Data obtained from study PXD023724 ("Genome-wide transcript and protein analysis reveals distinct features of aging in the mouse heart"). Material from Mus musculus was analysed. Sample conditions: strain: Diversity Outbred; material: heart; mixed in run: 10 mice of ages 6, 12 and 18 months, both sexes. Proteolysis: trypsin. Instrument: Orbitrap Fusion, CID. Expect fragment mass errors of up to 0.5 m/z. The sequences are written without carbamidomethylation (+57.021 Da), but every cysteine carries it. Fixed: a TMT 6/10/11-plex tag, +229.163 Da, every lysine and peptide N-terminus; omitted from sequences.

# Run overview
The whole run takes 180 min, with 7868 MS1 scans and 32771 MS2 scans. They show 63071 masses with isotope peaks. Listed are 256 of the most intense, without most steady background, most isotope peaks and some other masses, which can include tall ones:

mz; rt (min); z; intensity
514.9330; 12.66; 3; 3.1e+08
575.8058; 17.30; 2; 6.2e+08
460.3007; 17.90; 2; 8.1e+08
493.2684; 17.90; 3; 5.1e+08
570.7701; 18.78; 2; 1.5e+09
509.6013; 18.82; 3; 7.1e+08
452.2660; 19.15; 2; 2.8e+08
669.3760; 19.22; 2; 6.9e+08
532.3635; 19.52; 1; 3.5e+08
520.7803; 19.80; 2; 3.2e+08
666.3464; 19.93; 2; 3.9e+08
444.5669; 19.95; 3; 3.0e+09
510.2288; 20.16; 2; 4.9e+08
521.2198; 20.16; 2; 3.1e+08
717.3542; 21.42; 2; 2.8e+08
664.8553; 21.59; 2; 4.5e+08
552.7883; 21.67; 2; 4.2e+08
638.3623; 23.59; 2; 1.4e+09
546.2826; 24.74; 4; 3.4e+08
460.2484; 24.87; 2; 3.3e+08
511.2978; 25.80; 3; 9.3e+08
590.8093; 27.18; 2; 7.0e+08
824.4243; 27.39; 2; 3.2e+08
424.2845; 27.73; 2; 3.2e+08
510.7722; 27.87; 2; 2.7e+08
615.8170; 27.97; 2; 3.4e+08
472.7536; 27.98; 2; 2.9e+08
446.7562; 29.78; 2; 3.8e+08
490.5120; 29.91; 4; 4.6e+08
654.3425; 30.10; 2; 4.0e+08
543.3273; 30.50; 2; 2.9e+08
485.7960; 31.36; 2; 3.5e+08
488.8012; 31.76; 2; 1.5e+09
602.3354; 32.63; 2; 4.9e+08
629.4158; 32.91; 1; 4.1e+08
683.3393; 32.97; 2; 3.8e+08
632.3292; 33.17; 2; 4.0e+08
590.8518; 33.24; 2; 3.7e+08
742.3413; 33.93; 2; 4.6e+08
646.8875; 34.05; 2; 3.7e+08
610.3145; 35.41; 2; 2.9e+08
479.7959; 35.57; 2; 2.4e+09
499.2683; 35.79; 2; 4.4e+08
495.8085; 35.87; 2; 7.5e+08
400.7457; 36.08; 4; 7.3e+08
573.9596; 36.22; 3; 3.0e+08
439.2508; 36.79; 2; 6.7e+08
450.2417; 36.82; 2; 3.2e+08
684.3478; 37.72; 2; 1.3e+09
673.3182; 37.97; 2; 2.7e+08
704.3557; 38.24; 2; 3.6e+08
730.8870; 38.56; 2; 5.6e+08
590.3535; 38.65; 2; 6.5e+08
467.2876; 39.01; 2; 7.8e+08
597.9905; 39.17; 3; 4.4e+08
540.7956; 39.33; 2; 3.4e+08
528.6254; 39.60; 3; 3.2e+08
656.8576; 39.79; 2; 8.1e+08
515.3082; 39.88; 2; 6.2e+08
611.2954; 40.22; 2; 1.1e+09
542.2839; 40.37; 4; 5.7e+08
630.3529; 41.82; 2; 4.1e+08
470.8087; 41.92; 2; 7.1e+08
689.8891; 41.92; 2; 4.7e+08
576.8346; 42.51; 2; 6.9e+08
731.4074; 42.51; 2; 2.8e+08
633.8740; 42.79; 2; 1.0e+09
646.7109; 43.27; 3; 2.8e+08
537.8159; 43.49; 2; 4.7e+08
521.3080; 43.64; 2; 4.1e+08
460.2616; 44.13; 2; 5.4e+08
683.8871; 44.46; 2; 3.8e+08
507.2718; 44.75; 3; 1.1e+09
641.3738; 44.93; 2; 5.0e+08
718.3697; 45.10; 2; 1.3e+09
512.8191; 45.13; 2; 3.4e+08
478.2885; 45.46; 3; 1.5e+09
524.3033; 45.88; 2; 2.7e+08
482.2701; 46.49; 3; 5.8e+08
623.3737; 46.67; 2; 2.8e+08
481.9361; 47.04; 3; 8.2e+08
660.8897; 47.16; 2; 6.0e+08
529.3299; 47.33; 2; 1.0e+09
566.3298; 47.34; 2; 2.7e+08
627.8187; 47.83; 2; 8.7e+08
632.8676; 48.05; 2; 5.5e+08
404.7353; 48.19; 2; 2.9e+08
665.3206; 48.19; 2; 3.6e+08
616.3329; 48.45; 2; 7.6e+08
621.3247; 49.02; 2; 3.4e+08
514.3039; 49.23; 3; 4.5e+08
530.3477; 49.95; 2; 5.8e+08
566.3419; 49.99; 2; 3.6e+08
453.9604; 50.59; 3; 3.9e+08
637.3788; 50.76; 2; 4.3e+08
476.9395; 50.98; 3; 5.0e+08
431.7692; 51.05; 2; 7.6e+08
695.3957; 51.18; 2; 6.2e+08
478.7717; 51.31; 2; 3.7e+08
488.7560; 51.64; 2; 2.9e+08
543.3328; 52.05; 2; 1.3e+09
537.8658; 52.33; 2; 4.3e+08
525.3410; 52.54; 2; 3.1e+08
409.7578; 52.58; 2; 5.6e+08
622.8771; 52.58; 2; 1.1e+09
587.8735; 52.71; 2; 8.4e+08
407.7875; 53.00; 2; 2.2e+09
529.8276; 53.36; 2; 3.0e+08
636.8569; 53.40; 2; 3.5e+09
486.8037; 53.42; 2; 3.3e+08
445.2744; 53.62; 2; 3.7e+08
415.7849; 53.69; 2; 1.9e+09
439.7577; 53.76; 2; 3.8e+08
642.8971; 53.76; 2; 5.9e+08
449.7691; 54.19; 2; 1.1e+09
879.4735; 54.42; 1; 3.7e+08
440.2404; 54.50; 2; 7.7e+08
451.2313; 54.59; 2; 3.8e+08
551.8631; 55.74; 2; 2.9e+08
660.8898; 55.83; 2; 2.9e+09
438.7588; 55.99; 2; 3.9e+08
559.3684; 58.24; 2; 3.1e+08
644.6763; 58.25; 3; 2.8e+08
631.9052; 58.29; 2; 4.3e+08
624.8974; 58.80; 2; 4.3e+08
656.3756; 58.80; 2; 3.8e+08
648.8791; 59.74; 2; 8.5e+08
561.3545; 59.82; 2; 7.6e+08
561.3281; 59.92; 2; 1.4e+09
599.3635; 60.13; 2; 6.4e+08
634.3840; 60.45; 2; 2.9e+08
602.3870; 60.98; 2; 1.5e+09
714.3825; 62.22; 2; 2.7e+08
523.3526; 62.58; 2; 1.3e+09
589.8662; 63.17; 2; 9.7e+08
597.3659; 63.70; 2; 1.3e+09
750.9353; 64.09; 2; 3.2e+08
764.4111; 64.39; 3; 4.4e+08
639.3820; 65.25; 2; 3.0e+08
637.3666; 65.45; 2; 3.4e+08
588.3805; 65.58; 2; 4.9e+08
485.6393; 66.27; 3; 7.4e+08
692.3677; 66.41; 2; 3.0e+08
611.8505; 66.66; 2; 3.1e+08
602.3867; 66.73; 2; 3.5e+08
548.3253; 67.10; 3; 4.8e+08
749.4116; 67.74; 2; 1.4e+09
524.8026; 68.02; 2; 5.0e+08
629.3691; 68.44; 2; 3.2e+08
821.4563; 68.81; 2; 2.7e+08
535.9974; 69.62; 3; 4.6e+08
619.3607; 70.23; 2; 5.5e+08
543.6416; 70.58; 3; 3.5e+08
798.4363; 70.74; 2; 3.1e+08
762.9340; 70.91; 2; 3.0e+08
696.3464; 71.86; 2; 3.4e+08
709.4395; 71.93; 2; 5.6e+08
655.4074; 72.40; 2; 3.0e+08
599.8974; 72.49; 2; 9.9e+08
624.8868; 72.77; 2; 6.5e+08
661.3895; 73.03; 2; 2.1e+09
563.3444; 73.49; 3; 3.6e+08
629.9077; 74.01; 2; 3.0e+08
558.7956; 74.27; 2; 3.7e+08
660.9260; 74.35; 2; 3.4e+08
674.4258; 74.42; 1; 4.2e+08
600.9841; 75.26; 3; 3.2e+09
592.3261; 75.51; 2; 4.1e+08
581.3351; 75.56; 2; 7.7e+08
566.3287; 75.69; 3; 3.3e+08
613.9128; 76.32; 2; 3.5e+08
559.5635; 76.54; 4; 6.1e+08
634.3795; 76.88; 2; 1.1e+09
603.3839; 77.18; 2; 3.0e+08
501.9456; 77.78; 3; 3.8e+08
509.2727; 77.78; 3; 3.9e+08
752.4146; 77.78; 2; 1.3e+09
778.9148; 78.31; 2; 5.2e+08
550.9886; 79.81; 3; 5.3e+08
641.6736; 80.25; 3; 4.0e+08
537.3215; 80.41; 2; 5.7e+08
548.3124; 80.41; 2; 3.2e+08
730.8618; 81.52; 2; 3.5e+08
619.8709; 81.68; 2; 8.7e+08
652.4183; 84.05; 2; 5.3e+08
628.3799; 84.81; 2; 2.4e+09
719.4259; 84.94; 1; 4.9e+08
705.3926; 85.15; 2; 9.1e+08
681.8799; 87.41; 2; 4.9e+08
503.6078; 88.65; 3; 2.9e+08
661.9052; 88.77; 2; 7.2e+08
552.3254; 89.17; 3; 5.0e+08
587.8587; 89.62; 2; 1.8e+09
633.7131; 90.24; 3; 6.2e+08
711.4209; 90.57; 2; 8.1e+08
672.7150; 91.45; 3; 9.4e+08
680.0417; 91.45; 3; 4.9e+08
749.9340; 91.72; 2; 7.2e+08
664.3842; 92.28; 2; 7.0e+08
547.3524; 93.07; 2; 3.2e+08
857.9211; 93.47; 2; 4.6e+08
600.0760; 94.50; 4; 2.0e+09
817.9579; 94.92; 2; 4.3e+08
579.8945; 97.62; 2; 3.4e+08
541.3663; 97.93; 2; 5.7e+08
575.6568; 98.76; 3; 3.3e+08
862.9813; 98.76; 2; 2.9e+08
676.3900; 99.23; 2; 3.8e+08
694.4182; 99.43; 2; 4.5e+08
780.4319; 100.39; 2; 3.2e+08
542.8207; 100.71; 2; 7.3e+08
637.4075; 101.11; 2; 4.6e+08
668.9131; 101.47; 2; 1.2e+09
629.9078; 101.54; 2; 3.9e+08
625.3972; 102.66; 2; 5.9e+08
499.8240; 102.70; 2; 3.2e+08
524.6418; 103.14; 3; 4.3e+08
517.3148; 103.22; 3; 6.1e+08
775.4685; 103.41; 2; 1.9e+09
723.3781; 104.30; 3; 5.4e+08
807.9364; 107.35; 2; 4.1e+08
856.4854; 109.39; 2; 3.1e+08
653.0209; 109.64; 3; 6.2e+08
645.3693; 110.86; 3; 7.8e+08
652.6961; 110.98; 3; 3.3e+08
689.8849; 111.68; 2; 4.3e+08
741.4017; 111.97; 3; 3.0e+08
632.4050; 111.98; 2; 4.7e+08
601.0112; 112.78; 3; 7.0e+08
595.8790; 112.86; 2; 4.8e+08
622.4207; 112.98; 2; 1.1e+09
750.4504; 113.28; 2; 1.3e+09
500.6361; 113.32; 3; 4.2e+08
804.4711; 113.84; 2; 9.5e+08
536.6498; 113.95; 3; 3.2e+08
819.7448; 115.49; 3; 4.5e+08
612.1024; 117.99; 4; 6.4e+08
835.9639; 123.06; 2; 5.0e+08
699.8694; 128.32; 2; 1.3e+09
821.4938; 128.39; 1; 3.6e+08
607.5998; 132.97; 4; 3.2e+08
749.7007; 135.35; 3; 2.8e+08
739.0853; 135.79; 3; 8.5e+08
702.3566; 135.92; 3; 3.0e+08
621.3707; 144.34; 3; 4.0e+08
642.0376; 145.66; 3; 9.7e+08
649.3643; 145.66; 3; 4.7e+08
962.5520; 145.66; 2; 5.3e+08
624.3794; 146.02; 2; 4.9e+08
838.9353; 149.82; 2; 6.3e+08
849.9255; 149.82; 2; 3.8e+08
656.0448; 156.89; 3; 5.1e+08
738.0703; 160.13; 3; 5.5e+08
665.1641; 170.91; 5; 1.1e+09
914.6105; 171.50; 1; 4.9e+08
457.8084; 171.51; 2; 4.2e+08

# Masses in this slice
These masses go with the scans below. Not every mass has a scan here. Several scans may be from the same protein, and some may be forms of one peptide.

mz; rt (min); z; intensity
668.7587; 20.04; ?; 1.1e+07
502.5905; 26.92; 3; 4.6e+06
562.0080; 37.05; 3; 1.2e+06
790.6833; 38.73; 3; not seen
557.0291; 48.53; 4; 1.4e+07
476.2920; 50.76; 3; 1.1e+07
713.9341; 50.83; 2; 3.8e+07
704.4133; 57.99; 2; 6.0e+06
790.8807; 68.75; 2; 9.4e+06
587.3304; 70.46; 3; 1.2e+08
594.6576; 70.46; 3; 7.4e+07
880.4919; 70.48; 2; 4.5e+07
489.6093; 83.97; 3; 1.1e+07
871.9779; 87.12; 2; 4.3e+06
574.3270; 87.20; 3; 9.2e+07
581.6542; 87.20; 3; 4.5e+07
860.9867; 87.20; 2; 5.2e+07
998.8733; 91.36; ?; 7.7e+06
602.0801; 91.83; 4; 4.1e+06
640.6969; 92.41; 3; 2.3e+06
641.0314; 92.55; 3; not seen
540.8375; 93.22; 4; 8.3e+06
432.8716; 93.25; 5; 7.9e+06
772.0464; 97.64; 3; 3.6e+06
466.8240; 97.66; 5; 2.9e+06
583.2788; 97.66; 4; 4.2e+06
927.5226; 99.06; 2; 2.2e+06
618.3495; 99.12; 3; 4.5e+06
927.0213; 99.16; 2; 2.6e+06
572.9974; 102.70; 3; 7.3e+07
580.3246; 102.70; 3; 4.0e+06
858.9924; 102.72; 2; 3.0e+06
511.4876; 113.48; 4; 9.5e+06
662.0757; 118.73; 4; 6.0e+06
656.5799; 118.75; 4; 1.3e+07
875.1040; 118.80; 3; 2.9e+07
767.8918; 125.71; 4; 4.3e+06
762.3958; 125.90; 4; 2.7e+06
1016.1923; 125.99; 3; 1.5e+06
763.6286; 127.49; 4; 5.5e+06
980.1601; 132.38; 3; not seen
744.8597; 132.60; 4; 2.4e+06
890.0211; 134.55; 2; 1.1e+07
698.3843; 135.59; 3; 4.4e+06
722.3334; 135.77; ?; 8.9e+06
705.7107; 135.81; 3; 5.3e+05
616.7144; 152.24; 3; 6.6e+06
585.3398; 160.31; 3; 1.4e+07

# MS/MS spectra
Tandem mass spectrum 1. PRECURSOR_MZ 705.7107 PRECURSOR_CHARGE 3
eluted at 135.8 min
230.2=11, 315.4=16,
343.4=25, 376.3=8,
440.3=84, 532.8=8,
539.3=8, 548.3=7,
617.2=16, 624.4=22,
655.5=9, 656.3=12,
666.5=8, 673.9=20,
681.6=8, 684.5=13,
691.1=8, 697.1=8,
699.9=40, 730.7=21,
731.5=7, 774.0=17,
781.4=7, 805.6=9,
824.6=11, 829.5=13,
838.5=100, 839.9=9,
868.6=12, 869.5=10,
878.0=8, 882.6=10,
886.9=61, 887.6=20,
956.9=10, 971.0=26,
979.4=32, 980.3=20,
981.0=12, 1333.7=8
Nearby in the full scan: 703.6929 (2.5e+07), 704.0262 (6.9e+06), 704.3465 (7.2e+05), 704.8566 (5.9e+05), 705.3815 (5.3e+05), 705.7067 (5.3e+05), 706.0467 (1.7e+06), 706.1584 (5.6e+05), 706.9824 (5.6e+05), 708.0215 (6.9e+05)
Assigned peaks: -
Top candidate: unknown

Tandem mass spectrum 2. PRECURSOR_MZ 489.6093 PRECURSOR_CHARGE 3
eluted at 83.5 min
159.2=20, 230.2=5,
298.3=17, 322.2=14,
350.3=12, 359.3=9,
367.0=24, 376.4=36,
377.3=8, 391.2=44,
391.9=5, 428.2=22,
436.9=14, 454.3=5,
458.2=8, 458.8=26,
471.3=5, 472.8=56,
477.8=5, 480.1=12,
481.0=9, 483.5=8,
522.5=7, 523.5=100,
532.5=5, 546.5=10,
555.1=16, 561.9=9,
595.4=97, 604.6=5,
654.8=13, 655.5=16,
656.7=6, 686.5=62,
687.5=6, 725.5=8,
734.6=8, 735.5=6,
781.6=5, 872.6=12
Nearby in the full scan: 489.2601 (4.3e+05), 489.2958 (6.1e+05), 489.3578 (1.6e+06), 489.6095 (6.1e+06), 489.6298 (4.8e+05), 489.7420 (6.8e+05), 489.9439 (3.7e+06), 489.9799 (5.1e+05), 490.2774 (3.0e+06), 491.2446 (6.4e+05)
Assigned peaks:
imm(W)	159.2
b3 2+	298.3
b1	359.3
y1	376.4
y1 iso1	377.3
b4 2+	391.2
y4 2+	436.9
b2	458.2
b5 2+	472.8
y2	523.5
b6 2+	546.5
y6 2+	555.1
b3	595.4
y3	686.5
y3 iso1	687.5
b4	781.6
y4	872.6
Top candidate: EVHWYFK, 99%
Source protein: Titin (Ttn, A2ASS6)

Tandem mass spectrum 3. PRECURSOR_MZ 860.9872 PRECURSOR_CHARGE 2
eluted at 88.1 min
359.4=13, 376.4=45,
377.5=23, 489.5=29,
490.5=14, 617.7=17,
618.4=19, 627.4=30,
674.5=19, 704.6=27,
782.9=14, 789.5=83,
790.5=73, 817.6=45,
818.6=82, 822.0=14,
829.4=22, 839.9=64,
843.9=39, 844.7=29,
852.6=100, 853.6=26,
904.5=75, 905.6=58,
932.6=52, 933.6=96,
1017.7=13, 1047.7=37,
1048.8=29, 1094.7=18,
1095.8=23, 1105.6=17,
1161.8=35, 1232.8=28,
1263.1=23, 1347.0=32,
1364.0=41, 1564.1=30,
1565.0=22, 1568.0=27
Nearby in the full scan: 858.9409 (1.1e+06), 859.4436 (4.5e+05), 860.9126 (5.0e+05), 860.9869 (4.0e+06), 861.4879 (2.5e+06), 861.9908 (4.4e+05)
Assigned peaks:
b1	359.4
y1	376.4
y2	489.5
y3	617.7
b4	674.5
y4	704.6
b5	789.5
y5	817.6
b6	904.5
y6	932.6
b7	1017.7
y7	1047.7
y7 iso1	1048.8
b9	1232.8
Top candidate: ETTLDDISQIK, 99%
Source protein: Titin (Ttn, A2ASS6)

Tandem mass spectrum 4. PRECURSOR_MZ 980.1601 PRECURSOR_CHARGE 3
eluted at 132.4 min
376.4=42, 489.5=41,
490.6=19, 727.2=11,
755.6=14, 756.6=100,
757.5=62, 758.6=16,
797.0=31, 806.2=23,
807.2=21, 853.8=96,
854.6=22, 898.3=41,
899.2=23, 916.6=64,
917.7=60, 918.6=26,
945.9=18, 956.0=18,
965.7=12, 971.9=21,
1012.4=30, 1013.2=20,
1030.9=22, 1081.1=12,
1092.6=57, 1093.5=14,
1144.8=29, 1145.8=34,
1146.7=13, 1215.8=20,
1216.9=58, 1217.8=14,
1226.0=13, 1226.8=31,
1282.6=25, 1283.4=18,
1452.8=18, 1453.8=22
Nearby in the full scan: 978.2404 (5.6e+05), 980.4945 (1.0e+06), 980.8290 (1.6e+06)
Assigned peaks:
y1	376.4
y2	489.5
b11 2+	727.2
b12 2+	755.6
y5	756.6
y5 iso1	757.5
b13-H2O 2+	797.0
b13 2+	806.2
b14-H2O 2+	853.8
b15 2+	898.3
y6	916.6
b17 2+	1012.4
y8	1144.8
y9	1215.8
b21-H2O 2+	1216.9
b21 2+	1226.0
b11	1452.8
Top candidate: TSTEMSQEEAEGTLADLCPAVLK, 90%
Source protein: Titin (Ttn, A2ASS6)

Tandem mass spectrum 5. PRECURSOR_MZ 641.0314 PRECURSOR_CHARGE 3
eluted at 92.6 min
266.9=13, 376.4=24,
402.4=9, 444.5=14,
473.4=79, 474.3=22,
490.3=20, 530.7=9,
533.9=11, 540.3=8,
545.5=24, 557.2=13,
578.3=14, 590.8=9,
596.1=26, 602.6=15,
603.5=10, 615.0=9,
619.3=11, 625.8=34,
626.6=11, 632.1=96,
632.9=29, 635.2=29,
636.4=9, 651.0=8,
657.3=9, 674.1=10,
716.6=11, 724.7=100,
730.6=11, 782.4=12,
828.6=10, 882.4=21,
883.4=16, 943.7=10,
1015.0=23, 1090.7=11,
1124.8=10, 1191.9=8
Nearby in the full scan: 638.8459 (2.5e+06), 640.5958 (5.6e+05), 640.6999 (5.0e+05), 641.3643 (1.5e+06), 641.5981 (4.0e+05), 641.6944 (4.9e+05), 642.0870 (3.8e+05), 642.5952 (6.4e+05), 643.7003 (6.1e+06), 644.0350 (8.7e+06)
Assigned peaks:
y1	376.4
y2	473.4
y2 iso1	474.3
b8 2+	545.5
b3	557.2
b9 2+	596.1
y3	602.6
y9 2+	632.1
b10-H2O 2+	651.0
b11 2+	724.7
y4	730.6
b6	828.6
y8	1191.9
Top candidate: VEVTAVNFTQEPK selected as M+1, 95%; else VEVTAVN[Deamidated]FTQEPK, 5%
Deamidation and a 13C precursor both add about 1 Da.
Source protein: Titin (Ttn, A2ASS6)

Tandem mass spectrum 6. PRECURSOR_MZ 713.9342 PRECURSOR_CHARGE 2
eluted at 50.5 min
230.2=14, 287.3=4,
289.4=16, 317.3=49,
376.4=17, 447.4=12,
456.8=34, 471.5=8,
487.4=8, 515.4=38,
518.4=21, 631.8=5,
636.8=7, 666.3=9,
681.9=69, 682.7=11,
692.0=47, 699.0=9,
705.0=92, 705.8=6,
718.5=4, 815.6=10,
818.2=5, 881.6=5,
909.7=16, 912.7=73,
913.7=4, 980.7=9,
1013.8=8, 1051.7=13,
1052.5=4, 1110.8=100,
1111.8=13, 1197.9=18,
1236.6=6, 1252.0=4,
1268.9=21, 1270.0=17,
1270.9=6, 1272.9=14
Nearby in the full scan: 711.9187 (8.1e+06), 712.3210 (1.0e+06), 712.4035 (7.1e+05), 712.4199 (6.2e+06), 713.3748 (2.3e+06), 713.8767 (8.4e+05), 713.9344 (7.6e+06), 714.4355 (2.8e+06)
Assigned peaks:
a1	289.4
b1	317.3
y1	376.4
y2	447.4
y7 2+	456.8
a3	487.4
b3	515.4
y3	518.4
precursor-H2O 2+	705.0
y5	718.5
y6	815.6
a7	881.6
b7	909.7
y7	912.7
y7 iso1	913.7
b8	980.7
y8	1013.8
b9	1051.7
y9	1110.8
y9 iso1	1111.8
Top candidate: SPTPPSIAAK, 99%
Source protein: Titin (Ttn, A2ASS6)

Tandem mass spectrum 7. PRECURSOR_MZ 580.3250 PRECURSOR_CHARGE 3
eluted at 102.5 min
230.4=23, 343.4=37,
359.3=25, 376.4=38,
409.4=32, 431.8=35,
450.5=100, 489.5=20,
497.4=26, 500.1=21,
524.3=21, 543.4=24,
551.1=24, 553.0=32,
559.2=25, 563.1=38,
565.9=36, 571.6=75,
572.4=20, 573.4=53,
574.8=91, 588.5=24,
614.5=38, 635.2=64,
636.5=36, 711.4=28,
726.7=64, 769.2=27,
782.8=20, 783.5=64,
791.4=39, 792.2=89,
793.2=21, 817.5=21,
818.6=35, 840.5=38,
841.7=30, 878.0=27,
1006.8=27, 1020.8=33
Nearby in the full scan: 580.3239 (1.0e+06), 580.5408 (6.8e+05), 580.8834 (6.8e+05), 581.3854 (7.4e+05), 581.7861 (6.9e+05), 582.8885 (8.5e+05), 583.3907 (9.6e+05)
Assigned peaks:
b1	359.3
y7 2+	450.5
b3	543.4
b8 2+	553.0
y9 2+	563.1
b4	614.5
y5	635.2
b5	711.4
b11 2+	726.7
b12 2+	782.8
b6	840.5
Top candidate: EIAAPELEPLHLR with a sodium ion in place of a proton (+21.982 Da); the site is not settled, 90%
Source protein: Titin (Ttn, A2ASS6)

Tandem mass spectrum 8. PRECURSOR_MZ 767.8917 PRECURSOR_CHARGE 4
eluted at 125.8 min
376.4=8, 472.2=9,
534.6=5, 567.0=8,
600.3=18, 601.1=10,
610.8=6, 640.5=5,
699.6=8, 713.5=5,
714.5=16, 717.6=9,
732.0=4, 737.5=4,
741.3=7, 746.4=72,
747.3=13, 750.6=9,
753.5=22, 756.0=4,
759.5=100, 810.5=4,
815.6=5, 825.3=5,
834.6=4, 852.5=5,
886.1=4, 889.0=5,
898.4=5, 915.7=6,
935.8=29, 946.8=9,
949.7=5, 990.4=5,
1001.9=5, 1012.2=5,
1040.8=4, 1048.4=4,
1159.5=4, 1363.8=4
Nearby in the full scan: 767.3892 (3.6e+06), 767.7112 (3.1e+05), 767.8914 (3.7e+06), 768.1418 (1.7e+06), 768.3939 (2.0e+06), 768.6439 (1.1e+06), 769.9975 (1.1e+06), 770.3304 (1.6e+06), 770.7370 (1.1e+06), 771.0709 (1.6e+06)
Assigned peaks: -
Top candidate: no confident match

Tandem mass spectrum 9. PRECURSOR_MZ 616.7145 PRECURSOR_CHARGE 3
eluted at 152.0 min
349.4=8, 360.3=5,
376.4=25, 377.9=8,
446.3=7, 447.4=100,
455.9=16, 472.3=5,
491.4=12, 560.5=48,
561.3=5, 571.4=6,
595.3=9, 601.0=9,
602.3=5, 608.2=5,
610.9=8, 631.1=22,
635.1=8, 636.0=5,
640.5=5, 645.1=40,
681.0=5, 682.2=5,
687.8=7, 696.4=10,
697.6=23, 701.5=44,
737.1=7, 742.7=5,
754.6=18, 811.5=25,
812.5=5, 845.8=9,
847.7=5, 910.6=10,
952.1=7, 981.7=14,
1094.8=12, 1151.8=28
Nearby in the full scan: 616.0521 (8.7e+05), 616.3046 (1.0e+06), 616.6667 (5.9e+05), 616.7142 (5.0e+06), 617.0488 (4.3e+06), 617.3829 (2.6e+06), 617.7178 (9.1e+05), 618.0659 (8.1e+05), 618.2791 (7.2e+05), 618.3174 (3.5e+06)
Assigned peaks:
y4 2+	349.4
y1	376.4
y5 2+	377.9
y2	447.4
b6 2+	455.9
b2	472.3
b7 2+	491.4
y3	560.5
y3 iso1	561.3
precursor-H2O 3+	610.9
y10 2+	640.5
b10 2+	645.1
y4	697.6
b11 2+	701.5
b12 2+	737.1
y5	754.6
b5	811.5
b5 iso1	812.5
b6	910.6
b7	981.7
b8	1094.8
b9	1151.8
Top candidate: IEPLEVALGHLAK, 99%
Source protein: Titin (Ttn, A2ASS6)

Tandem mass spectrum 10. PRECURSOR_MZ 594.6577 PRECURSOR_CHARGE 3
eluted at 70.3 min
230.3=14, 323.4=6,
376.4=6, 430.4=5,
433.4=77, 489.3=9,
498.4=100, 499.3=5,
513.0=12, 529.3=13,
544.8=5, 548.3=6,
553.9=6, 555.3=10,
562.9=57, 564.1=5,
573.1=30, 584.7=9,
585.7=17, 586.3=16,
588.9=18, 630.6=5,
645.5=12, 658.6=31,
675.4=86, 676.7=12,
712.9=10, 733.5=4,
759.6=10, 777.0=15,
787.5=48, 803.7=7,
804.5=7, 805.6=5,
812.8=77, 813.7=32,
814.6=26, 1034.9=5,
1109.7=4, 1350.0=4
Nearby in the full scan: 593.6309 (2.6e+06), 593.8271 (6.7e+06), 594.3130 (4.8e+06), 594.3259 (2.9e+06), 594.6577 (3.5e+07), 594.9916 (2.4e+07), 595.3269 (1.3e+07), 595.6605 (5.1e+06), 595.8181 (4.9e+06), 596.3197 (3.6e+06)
Assigned peaks: -
Top candidate: no confident match

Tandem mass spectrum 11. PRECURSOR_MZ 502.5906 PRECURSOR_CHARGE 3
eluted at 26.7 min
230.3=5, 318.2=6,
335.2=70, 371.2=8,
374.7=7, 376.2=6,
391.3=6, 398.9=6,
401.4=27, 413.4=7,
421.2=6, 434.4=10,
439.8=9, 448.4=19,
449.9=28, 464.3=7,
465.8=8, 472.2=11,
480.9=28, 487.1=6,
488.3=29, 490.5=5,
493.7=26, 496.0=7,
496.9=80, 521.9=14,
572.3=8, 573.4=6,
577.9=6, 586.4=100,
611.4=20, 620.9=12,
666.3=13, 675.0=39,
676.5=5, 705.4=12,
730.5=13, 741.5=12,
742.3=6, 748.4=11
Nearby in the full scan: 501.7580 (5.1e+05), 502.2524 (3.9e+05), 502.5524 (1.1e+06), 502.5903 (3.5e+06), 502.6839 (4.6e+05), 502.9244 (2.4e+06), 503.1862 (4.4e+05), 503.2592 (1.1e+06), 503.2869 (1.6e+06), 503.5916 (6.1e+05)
Assigned peaks:
y2-NH3	318.2
y2	335.2
y6-H2O 2+	401.4
b6 2+	448.4
y7-H2O 2+	449.9
y3	464.3
precursor-H2O 3+	496.9
b7 2+	521.9
b8 2+	586.4
y4	611.4
b9 2+	666.3
y5	748.4
Top candidate: RFGPAHFECR, 99%
Source protein: Titin (Ttn, A2ASS6)

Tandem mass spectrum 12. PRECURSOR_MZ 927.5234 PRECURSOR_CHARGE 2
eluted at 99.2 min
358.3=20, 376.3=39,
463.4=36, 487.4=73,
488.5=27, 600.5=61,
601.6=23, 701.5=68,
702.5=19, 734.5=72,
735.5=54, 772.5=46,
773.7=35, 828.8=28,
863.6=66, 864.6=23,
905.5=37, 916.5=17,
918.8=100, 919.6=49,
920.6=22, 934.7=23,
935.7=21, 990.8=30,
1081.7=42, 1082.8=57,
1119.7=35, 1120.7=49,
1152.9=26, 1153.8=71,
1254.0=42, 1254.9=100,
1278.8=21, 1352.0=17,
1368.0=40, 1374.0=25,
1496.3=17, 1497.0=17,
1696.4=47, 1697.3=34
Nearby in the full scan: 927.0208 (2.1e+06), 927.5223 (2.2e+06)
Assigned peaks:
b1	358.3
y1	376.3
y2	463.4
b2	487.4
b2 iso1	488.5
b3	600.5
b3 iso1	601.6
b4	701.5
b4 iso1	702.5
y5	734.5
b5	772.5
y6	863.6
y6 iso1	864.6
y7-H2O	916.5
y7	934.7
b7	990.8
y8	1081.7
b8	1119.7
y9	1152.9
y10	1254.0
Top candidate: QEITAFAEGTISK selected as M+1, 99%
Source protein: Titin (Ttn, A2ASS6)

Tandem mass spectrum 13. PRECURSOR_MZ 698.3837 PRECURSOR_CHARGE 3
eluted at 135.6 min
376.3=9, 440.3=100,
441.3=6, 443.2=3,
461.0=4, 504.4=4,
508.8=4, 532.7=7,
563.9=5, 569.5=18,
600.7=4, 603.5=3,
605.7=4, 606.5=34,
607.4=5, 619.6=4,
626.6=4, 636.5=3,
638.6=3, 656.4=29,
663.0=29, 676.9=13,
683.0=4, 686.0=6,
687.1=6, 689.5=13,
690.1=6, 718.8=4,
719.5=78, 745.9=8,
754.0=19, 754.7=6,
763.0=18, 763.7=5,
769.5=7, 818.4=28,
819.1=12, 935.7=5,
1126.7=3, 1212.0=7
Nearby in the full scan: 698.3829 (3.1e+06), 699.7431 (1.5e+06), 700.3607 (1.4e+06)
Assigned peaks:
y4 or b2	440.3
y5	569.5
b9 2+	606.5
y6	656.4
b10 2+	663.0
b11 2+	719.5
b12-H2O 2+	754.0
b12 2+	763.0
y7	769.5
b13-H2O 2+ or y15-H2O 2+	818.4
Top candidate: LPNANETLELLSEPPAR, 90%
Source protein: Titin (Ttn, A2ASS6)

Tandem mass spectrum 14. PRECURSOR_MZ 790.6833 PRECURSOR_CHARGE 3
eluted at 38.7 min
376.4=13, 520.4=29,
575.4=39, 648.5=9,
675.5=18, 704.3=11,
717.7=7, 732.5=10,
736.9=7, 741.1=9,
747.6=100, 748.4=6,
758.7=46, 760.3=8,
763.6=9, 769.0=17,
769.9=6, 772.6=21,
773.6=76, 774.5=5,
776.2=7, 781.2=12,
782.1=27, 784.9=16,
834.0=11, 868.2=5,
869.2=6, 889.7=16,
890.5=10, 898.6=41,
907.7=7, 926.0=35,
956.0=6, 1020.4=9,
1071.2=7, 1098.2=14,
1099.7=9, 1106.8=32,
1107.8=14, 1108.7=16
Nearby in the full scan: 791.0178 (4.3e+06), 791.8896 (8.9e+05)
Assigned peaks:
y1	376.4
y3	520.4
b3	575.4
b4	704.3
b10 2+ or y5-NH3	732.5
y11 2+	741.1
precursor-H2O 3+	784.9
y13 2+	834.0
y14 2+	898.6
y7	907.7
b14 2+	926.0
y15 2+	956.0
y16 2+	1020.4
Top candidate: TEDEGEYVCEASNDSGK and a sodium ion in place of a proton (+21.982 Da), position not fixed by the fragments, 90%
Source protein: Titin (Ttn, A2ASS6)

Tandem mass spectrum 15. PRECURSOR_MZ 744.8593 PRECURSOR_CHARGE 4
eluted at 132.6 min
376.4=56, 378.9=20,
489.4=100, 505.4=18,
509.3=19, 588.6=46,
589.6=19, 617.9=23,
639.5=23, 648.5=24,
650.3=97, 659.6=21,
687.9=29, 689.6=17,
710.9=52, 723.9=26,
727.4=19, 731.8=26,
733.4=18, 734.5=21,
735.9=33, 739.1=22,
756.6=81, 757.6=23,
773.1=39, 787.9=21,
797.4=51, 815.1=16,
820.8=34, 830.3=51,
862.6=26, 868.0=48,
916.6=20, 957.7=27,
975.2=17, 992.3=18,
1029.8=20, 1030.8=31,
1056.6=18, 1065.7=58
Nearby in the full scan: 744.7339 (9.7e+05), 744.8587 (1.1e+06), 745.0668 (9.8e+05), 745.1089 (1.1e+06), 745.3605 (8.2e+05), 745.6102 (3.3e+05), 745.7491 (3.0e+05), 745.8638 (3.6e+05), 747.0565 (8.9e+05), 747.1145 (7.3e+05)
Against scan 4, this peptide measures about 37.95 Da heavier. Shared peaks include scan 4's y1, y2, y5 and y6.
Assigned peaks:
y1	376.4
y5 2+	378.9
y2	489.4
y3	588.6
y3 iso1	589.6
b4	648.5
y4	659.6
y11 2+	734.5
y5	756.6
y5 iso1	757.6
b14 2+	862.6
y6	916.6
y16 2+	992.3
y7	1029.8
Top candidate: TSTEMSQEEAEGTLADLCPAVLK and a calcium ion in place of two protons (+37.947 Da), position not fixed by the fragments, 90%
Source protein: Titin (Ttn, A2ASS6)

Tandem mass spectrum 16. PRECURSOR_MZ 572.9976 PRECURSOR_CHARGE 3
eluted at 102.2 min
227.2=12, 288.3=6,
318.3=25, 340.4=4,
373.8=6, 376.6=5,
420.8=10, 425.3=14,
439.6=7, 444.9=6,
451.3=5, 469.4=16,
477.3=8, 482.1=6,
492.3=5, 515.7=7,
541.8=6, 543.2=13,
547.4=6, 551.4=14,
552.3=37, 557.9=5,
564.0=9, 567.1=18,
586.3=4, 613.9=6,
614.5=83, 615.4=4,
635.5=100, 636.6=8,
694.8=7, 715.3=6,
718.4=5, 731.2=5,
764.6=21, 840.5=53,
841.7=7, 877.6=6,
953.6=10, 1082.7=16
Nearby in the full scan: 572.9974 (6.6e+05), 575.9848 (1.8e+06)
Relative to scan 7, the neutral mass is about 21.98 Da lighter. The peaks in common include scan 7's b4, b6 and y5. Moved by the same mass, divided by the ion's charge: that scan's b8 2+ to 541.8, y7 2+ to 439.6, y9 2+ to 552.3.
Assigned peaks:
y2	288.3
y5 2+	318.3
y6-H2O 2+	373.8
b6 2+	420.8
y3	425.3
y7 2+	439.6
b7 2+	477.3
b8 2+	541.8
y9 2+	552.3
precursor-H2O 3+	567.1
b4	614.5
b4 iso1	615.4
y5	635.5
y5 iso1	636.6
y6	764.6
b6	840.5
y7	877.6
b7	953.6
b8	1082.7
Top candidate: EIAAPELEPLHLR, 99%
Source protein: Titin (Ttn, A2ASS6)

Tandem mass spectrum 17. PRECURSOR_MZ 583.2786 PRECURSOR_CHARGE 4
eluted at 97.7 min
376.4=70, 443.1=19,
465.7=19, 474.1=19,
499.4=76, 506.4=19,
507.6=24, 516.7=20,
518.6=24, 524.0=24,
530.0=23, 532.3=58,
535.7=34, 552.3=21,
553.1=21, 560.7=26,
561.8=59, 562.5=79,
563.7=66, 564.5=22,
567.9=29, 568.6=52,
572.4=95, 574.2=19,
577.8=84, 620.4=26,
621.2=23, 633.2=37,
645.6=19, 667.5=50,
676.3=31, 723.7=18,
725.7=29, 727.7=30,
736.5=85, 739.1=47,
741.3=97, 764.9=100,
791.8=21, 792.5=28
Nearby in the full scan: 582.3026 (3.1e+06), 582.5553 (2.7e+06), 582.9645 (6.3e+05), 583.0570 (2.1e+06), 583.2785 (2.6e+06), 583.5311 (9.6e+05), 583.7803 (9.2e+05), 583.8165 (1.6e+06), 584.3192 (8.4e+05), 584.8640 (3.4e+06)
Assigned peaks:
y1	376.4
y5 2+	443.1
b2	506.4
y2	562.5
b9 2+	667.5
y3	676.3
b4	736.5
y10 2+	741.3
b11 2+	792.5
Top candidate: FETEISEDDIHANWK and a calcium ion in place of two protons (+37.947 Da), position not fixed by the fragments, 90%
Source protein: Titin (Ttn, A2ASS6)

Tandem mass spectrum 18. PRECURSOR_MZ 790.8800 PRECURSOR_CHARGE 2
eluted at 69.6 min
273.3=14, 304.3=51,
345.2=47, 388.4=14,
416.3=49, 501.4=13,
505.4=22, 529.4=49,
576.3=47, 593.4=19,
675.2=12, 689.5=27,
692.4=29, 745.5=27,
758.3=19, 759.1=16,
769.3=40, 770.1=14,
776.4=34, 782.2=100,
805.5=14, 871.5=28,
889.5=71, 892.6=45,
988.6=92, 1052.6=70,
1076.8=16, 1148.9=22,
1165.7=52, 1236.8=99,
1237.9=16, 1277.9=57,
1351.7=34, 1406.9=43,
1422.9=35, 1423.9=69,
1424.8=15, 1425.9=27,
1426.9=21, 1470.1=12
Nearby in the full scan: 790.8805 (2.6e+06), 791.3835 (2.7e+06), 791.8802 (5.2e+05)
Assigned peaks:
y2	304.3
b1	345.2
a2	388.4
b2	416.3
a3	501.4
b3	529.4
y4-NH3	576.3
y4	593.4
b4	689.5
y5	692.4
b5	776.4
precursor-H2O 2+	782.2
y6	805.5
b6-H2O	871.5
b6	889.5
y7	892.6
b7	988.6
y8	1052.6
y9	1165.7
y10	1236.8
y10 iso1	1237.9
b10	1406.9
Top candidate: DALCSIVCEER, 99%
Source protein: Titin (Ttn, A2ASS6)

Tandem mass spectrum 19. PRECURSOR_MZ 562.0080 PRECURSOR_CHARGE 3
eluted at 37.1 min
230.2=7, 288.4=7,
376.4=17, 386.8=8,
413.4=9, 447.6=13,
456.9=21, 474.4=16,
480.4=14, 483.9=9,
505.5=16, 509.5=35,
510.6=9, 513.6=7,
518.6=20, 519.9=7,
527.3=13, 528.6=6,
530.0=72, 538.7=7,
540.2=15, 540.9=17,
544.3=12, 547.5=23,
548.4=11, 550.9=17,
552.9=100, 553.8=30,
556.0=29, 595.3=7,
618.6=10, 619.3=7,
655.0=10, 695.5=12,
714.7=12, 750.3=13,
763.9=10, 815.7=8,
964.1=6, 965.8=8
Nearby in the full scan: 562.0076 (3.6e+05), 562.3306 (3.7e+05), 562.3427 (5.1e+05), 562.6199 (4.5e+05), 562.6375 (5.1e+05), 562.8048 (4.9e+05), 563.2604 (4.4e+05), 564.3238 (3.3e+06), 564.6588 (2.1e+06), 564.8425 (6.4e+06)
Against scan 6, the neutral mass is about 257.15 Da heavier. Recurring here: that scan's y1, y2, y3 and y6.
Assigned peaks:
y1	376.4
b5 2+	386.8
y2	447.6
y7 2+ or y11 3+	456.9
b7 2+	483.9
y3	518.6
b8 2+	527.3
y9 2+	556.0
b11 2+	655.0
y6	815.7
Top candidate: SR[Methyl]SPTPPSIAAK, 85%; else other, 15%
Source protein: Titin (Ttn, A2ASS6)

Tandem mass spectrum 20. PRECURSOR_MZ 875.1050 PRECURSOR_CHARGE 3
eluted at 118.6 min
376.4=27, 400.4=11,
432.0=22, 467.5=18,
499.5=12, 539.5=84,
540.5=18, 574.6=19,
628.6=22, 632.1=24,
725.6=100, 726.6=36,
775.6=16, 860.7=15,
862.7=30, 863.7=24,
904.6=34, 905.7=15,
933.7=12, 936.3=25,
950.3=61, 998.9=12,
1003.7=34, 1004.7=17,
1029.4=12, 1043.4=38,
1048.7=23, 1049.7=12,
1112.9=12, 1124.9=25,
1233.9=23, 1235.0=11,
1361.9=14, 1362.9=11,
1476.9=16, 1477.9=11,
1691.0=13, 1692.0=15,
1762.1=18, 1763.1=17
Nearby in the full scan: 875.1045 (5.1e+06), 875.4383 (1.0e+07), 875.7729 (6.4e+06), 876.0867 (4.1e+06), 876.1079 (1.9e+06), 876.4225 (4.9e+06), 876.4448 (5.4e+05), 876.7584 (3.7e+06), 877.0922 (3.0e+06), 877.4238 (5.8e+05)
Assigned peaks:
y1	376.4
b2	400.4
y4 2+	432.0
y5 2+	467.5
b3	499.5
y2	539.5
y2 iso1	540.5
y7 2+	574.6
b4	628.6
y8 2+	632.1
y3	725.6
y3 iso1	726.6
b5	775.6
y12 2+	860.7
y4	862.7
b6	904.6
b6 iso1	905.7
y5	933.7
b15 2+	950.3
y14 2+	998.9
b7	1003.7
b7 iso1	1004.7
b16 2+	1043.4
y6	1048.7
y6 iso1	1049.7
y16 2+	1112.9
b17 2+	1124.9
b10	1361.9
b10 iso1	1362.9
b11	1476.9
b11 iso1	1477.9
b13	1691.0
b13 iso1	1692.0
b14	1762.1
b14 iso1	1763.1
Top candidate: AVVEFEVNEDDVDAHWYK, 99%
Source protein: Titin (Ttn, A2ASS6)

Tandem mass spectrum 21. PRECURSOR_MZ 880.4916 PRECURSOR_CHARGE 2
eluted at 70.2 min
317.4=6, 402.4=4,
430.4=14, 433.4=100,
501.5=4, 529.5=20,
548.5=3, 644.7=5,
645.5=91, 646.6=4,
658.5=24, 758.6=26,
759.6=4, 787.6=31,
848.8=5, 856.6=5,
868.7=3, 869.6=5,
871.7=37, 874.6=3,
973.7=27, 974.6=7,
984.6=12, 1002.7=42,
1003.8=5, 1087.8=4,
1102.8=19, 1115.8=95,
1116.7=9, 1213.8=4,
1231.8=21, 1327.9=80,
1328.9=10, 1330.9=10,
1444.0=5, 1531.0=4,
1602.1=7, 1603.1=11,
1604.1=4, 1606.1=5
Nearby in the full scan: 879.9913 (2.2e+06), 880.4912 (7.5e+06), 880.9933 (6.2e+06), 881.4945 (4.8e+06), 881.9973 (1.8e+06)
Assigned peaks:
b1	317.4
a2	402.4
b2	430.4
y2	433.4
a3	501.5
b3	529.5
y3	548.5
y4	645.5
y4 iso1	646.6
b4	658.5
y5	758.6
b5	787.6
b6-H2O	856.6
y6-H2O	868.7
y6-NH3	869.6
precursor-H2O 2+	871.7
b6	874.6
y7	973.7
y7 iso1	974.6
b7-H2O	984.6
b7	1002.7
b7 iso1	1003.8
a8	1087.8
y8	1102.8
b8	1115.8
b8 iso1	1116.7
y9-H2O	1213.8
y9	1231.8
b10	1327.9
b10 iso1	1328.9
y10	1330.9
y11	1444.0
Top candidate: SLVEESQLPDGK, 99%
Source protein: Titin (Ttn, A2ASS6)

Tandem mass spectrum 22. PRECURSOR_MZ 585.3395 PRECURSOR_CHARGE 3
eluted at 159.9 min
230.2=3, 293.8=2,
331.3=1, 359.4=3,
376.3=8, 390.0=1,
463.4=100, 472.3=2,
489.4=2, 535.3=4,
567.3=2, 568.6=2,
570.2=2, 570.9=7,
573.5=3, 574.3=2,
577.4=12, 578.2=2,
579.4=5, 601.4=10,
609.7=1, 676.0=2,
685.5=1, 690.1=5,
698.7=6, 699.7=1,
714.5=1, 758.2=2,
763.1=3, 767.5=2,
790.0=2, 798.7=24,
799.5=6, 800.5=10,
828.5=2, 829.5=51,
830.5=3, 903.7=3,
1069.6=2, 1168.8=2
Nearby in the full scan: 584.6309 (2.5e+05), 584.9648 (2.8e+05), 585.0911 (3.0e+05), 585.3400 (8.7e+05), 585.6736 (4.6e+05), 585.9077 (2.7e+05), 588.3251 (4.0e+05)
Assigned peaks: -
Top candidate: unidentified

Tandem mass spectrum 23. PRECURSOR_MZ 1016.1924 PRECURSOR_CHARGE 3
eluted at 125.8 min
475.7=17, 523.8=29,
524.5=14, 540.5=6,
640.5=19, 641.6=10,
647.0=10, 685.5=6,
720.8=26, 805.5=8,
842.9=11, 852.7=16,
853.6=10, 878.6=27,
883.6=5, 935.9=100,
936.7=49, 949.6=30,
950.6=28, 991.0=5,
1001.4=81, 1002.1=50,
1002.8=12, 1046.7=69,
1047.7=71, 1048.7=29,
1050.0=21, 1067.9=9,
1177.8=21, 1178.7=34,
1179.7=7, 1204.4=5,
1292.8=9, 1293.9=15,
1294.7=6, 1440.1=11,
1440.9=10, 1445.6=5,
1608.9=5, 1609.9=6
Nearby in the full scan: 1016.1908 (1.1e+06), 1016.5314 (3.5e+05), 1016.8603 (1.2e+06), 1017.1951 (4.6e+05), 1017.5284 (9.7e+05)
Assigned peaks:
y6 2+	475.7
y7 2+	523.8
y3	640.5
y3 iso1	641.6
b10 2+ or y9 2+	647.0
b4	685.5
b11 2+	720.8
b13 2+	842.9
y5	852.7
y5 iso1	853.6
b6	883.6
b15 2+	935.9
y6	949.6
y15 2+	991.0
b16 2+	1001.4
y7	1046.7
b17 2+	1050.0
y8	1177.8
b20 2+	1204.4
b10 or y9	1292.8
Top candidate: VRAEPTPSPQFPFADMPPPDTYK, 99%
Source protein: Titin (Ttn, A2ASS6)

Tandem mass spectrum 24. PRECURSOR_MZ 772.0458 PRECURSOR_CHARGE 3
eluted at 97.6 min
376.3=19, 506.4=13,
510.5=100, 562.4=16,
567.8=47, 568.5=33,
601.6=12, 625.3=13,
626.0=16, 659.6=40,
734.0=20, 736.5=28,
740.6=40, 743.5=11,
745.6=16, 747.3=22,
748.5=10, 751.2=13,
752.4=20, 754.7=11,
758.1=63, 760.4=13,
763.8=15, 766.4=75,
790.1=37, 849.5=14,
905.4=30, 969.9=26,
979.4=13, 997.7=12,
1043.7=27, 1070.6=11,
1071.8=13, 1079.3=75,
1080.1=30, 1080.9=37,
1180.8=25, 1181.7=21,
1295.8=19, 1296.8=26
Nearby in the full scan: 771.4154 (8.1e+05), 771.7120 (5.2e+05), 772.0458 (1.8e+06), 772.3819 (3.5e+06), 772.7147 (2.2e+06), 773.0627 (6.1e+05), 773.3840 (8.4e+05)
Assigned peaks: -
Top candidate: unassigned

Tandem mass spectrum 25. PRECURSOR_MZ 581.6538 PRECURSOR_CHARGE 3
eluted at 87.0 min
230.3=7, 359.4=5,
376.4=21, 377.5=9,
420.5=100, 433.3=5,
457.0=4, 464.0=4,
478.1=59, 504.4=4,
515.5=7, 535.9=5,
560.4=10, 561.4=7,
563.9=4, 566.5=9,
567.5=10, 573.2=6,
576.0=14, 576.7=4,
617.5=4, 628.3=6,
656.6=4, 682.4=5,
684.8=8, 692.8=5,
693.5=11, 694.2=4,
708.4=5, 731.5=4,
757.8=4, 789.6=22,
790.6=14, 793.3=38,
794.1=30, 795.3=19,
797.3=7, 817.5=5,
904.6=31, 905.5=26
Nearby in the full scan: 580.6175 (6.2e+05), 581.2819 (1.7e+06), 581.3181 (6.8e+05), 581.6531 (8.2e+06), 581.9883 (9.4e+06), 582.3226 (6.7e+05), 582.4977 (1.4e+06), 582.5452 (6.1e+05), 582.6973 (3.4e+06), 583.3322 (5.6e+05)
Against scan 3, the neutral mass is about 21.98 Da heavier. Shared peaks include that scan's b5, y1, y3 and y5.
Assigned peaks:
y1	376.4
b6 2+	464.0
y6 2+	478.1
b8 2+	563.9
precursor-H2O 3+	576.0
y3	617.5
b4-H2O	656.6
b5	789.6
b5 iso1	790.6
y5	817.5
Top candidate: ETTLDDISQIK + a sodium ion in place of a proton (+21.982 Da) (site open), 90%
Source protein: Titin (Ttn, A2ASS6)

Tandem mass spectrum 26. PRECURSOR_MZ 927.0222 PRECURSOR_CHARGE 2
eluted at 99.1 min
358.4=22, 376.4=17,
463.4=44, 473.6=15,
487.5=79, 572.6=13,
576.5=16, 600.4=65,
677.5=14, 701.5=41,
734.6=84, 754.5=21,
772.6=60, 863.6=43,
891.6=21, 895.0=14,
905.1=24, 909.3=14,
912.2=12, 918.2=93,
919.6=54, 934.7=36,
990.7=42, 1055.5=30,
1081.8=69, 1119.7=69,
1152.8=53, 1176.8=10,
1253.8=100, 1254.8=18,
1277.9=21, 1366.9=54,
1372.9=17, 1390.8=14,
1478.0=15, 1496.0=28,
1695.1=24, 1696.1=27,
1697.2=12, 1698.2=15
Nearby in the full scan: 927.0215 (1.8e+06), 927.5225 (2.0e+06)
Assigned peaks:
b1	358.4
y1	376.4
y2	463.4
b2	487.5
a3	572.6
y3	576.5
b3	600.4
y4	677.5
b4	701.5
y5	734.6
b5-H2O	754.5
b5	772.6
y6	863.6
a6	891.6
precursor-H2O 2+	918.2
b6	919.6
y7	934.7
b7	990.7
y8	1081.8
b8	1119.7
y9	1152.8
b9	1176.8
y10	1253.8
y10 iso1	1254.8
b10	1277.9
y11	1366.9
b11-H2O	1372.9
b11	1390.8
b12 or y12-H2O	1478.0
y12	1496.0
Top candidate: QEITAFAEGTISK, 99%
Source protein: Titin (Ttn, A2ASS6)

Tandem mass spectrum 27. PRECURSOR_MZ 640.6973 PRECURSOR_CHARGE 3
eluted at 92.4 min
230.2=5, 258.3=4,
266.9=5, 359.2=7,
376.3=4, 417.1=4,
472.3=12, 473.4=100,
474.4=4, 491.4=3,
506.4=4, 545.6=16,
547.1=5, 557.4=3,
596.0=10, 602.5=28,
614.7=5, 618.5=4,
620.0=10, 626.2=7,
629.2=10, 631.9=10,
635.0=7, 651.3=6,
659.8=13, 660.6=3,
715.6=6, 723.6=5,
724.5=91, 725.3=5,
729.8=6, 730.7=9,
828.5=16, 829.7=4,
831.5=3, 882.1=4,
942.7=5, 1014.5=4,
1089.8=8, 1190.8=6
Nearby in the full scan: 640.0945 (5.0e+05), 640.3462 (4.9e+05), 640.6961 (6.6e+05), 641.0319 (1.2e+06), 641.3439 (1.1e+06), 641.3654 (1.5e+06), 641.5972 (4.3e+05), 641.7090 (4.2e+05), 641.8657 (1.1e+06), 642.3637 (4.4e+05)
Assigned peaks:
y1	376.3
y2	473.4
y2 iso1	474.4
b8 2+	545.6
y7 2+	547.1
b3	557.4
b9 2+	596.0
y3	602.5
y9 2+	631.9
b10 2+	659.8
b11-H2O 2+	715.6
b11 2+	724.5
y4	730.7
b6	828.5
b6 iso1	829.7
y5	831.5
b7	942.7
b8	1089.8
b9	1190.8
Top candidate: VEVTAVNFTQEPK, 99%
Source protein: Titin (Ttn, A2ASS6)

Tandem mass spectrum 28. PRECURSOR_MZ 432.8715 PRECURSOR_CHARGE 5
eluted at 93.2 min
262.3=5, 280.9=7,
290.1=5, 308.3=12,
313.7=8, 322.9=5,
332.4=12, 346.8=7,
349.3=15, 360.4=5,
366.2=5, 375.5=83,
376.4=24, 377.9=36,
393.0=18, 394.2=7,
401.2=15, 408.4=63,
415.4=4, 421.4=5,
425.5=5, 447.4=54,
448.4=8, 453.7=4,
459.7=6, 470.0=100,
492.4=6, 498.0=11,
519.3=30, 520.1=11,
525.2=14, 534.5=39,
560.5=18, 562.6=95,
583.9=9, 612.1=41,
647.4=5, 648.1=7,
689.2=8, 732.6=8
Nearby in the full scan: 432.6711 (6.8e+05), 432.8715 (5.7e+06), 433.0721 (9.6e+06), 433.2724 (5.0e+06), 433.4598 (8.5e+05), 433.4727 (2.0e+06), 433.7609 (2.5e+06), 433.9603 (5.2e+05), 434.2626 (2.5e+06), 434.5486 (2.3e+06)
Relative to scan 9, the neutral mass is about 312.20 Da heavier. Recurring here: scan 9's y2, y3, y4 2+ and y5 2+. Shifted by that mass, divided by the ion's charge: scan 9's b6 2+ to 612.1 (b8 2+ here), b7 2+ to 647.4 (b9 2+ here).
Assigned peaks:
y3 2+	280.9
y4 2+	349.3
b7 3+	375.5
y5 2+	377.9
b4 2+	393.0
b8 3+	408.4
y2	447.4
y2 iso1	448.4
y7 2+	470.0
b6 2+	498.0
y8 2+	519.3
y3	560.5
b7 2+	562.6
y9 2+	583.9
b8 2+	612.1
b9 2+	647.4
y11 2+	689.2
b11 2+	732.6
Top candidate: RRIEPLEVALGHLAK, 99%
Source protein: Titin (Ttn, A2ASS6)

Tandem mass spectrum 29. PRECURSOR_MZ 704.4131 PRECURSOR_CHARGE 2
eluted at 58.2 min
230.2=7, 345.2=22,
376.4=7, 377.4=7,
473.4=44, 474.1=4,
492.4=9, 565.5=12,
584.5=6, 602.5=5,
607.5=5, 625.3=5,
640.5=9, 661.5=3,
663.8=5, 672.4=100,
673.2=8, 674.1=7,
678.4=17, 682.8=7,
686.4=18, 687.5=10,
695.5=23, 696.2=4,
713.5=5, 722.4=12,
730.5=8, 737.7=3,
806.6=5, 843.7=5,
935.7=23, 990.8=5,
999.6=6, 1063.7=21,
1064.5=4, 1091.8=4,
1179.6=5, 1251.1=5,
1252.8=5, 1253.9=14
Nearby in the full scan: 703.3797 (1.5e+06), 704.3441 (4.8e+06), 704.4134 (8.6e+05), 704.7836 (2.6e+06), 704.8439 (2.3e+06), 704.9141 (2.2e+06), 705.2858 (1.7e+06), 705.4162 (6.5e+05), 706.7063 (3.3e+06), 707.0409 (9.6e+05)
Assigned peaks:
y1	376.4
y2	473.4
b3	565.5
y3-H2O	584.5
y3	602.5
b4-NH3	661.5
b4	678.4
precursor-H2O 2+	695.5
y4-NH3	713.5
y4	730.5
b5	806.6
y5	843.7
b6	935.7
y6	990.8
y7	1091.8
Top candidate: STFIQEPK, 99%
Source protein: Titin (Ttn, A2ASS6)

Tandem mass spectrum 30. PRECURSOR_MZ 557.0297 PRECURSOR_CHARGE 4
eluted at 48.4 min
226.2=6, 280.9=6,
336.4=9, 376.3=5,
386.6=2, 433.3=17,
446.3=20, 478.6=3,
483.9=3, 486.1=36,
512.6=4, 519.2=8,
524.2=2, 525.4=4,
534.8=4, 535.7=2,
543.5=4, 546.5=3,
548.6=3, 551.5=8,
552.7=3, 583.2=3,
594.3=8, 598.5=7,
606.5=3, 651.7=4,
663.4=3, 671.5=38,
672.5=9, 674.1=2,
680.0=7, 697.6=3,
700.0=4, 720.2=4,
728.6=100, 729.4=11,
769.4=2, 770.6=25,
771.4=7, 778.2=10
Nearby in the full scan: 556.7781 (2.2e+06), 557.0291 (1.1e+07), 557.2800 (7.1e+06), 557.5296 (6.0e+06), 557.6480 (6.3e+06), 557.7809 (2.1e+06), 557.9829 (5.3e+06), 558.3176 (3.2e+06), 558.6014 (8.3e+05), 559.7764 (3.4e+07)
Assigned peaks: -
Top candidate: no confident match

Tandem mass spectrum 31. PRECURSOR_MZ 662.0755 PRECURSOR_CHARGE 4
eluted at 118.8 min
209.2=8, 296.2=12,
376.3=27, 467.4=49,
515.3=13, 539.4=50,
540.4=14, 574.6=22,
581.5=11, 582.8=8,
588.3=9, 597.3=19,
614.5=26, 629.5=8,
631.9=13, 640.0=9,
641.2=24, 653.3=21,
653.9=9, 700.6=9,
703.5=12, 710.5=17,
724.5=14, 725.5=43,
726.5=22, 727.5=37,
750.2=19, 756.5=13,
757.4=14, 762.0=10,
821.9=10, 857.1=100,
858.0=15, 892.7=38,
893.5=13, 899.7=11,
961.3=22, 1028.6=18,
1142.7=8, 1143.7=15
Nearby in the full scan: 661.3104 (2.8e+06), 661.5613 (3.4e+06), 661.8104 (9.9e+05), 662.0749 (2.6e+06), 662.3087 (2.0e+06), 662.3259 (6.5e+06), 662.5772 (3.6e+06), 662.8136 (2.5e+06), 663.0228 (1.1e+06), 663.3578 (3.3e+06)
Assigned peaks:
y1	376.3
y5 2+	467.4
y2	539.4
y2 iso1	540.4
y7 2+	574.6
y12 3+	581.5
y8 2+	631.9
y3	725.5
y3 iso1	726.5
b11 2+	750.2
b5-H2O	757.4
y11 2+	821.9
b13 2+	857.1
b14 2+	892.7
b15 2+	961.3
Top candidate: AVVEFEVNEDDVDAHWYK with a sodium ion in place of a proton (+21.982 Da) (unlocalised), 40%; else other, 60%
Source protein: Titin (Ttn, A2ASS6), if the peptide is right

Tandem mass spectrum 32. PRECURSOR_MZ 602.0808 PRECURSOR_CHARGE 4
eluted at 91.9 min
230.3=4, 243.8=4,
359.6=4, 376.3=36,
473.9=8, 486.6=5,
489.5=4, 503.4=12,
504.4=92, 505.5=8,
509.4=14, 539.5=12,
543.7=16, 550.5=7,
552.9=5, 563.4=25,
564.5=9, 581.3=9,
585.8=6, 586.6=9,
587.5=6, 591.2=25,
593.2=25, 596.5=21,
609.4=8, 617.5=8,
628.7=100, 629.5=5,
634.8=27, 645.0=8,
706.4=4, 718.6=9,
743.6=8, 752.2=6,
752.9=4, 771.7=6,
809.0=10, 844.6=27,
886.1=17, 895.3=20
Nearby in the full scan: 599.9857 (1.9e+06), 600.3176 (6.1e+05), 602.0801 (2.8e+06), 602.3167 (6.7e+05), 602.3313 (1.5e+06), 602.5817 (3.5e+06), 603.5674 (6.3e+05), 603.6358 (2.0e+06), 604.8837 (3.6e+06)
Assigned peaks:
y1	376.3
b6 2+	473.9
y2	504.4
y2 iso1	505.5
b7 2+	509.4
y9-H2O 2+	550.5
b8 2+	552.9
b9 2+	609.4
y3	617.5
b10 2+	645.0
y4	718.6
b13-H2O 2+	743.6
y5-H2O	771.7
b14 2+	809.0
b15 2+	844.6
b16-H2O 2+	886.1
b16 2+	895.3
Top candidate: TEHGYEASIAGSAIATLQK, 99%
Source protein: Titin (Ttn, A2ASS6)

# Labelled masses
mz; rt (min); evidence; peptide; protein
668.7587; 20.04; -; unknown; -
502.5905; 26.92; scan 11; RFGPAHFECR; Ttn
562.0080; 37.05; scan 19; SR[Methyl]SPTPPSIAAK; Ttn
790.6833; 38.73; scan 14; TEDEGEYVCEASNDSGK plus a sodium ion in place of a proton (+21.982 Da), site not determined; Ttn
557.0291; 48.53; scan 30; unknown; -
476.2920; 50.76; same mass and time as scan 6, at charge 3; SPTPPSIAAK; Ttn
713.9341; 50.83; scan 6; SPTPPSIAAK; Ttn
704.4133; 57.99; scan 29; STFIQEPK; Ttn
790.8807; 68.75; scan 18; DALCSIVCEER; Ttn
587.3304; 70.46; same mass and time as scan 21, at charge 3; SLVEESQLPDGK; Ttn
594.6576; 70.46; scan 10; unknown; -
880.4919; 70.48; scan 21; SLVEESQLPDGK; Ttn
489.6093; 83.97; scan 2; EVHWYFK; Ttn
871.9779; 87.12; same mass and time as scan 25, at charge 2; ETTLDDISQIK and a sodium ion in place of a proton (+21.982 Da), position not fixed by the fragments; Ttn
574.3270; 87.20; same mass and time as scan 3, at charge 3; ETTLDDISQIK; Ttn
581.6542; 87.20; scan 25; ETTLDDISQIK plus a sodium ion in place of a proton (+21.982 Da), site not determined; Ttn
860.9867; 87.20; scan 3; ETTLDDISQIK; Ttn
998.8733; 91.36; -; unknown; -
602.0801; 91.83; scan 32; TEHGYEASIAGSAIATLQK; Ttn
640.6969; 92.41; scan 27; VEVTAVNFTQEPK; Ttn
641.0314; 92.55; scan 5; VEVTAVNFTQEPK selected as M+1; Ttn
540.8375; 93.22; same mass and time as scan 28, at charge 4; RRIEPLEVALGHLAK; Ttn
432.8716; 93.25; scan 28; RRIEPLEVALGHLAK; Ttn
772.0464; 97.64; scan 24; unknown; -
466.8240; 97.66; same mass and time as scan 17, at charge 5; FETEISEDDIHANWK, carrying a calcium ion in place of two protons (+37.947 Da) at an undetermined site; Ttn
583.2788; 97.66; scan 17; FETEISEDDIHANWK with a calcium ion in place of two protons (+37.947 Da) (unlocalised); Ttn
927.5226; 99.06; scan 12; QEITAFAEGTISK selected as M+1; Ttn
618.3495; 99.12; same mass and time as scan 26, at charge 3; QEITAFAEGTISK; Ttn
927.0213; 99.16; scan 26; QEITAFAEGTISK; Ttn
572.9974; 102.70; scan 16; EIAAPELEPLHLR; Ttn
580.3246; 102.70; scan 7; EIAAPELEPLHLR + a sodium ion in place of a proton (+21.982 Da) (site open); Ttn
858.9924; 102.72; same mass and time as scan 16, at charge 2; EIAAPELEPLHLR; Ttn
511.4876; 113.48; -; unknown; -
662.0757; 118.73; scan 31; AVVEFEVNEDDVDAHWYK and a sodium ion in place of a proton (+21.982 Da), position not fixed by the fragments (only a guess); Ttn, if the peptide is right
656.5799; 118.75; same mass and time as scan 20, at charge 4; AVVEFEVNEDDVDAHWYK; Ttn
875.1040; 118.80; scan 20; AVVEFEVNEDDVDAHWYK; Ttn
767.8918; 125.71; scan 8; unknown; -
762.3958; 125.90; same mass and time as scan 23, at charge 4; VRAEPTPSPQFPFADMPPPDTYK; Ttn
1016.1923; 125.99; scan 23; VRAEPTPSPQFPFADMPPPDTYK; Ttn
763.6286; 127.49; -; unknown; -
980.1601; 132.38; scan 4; TSTEMSQEEAEGTLADLCPAVLK; Ttn
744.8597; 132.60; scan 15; TSTEMSQEEAEGTLADLCPAVLK with a calcium ion in place of two protons (+37.947 Da); the site is not settled; Ttn
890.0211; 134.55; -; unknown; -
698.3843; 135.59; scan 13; LPNANETLELLSEPPAR; Ttn
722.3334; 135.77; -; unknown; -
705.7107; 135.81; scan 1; unknown; -
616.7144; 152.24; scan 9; IEPLEVALGHLAK; Ttn
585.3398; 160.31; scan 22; unknown; -

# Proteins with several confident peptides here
- Scans 2, 3, 4, 5, 6, 7, 9, 11, 12, 13, 14, 15, 16, 17, 18, 19, 20, 21, 23, 25, 26, 27, 28, 29 and 32: 20 peptides of Titin (Ttn, A2ASS6). These scans cover residues 262-273, 827-845, 872-894, 1196-1203, 1677-1689, 1722-1731, 1805-1816, 3170-3187, 3480-3496, 3756-3768, 4089-4101, 4139-4149, 4233-4255, 4279-4285, 4313-4329, 4348-4362, 13423-13433 and 13915-13929 of its 35213 residues. Scan 31 may belong here too.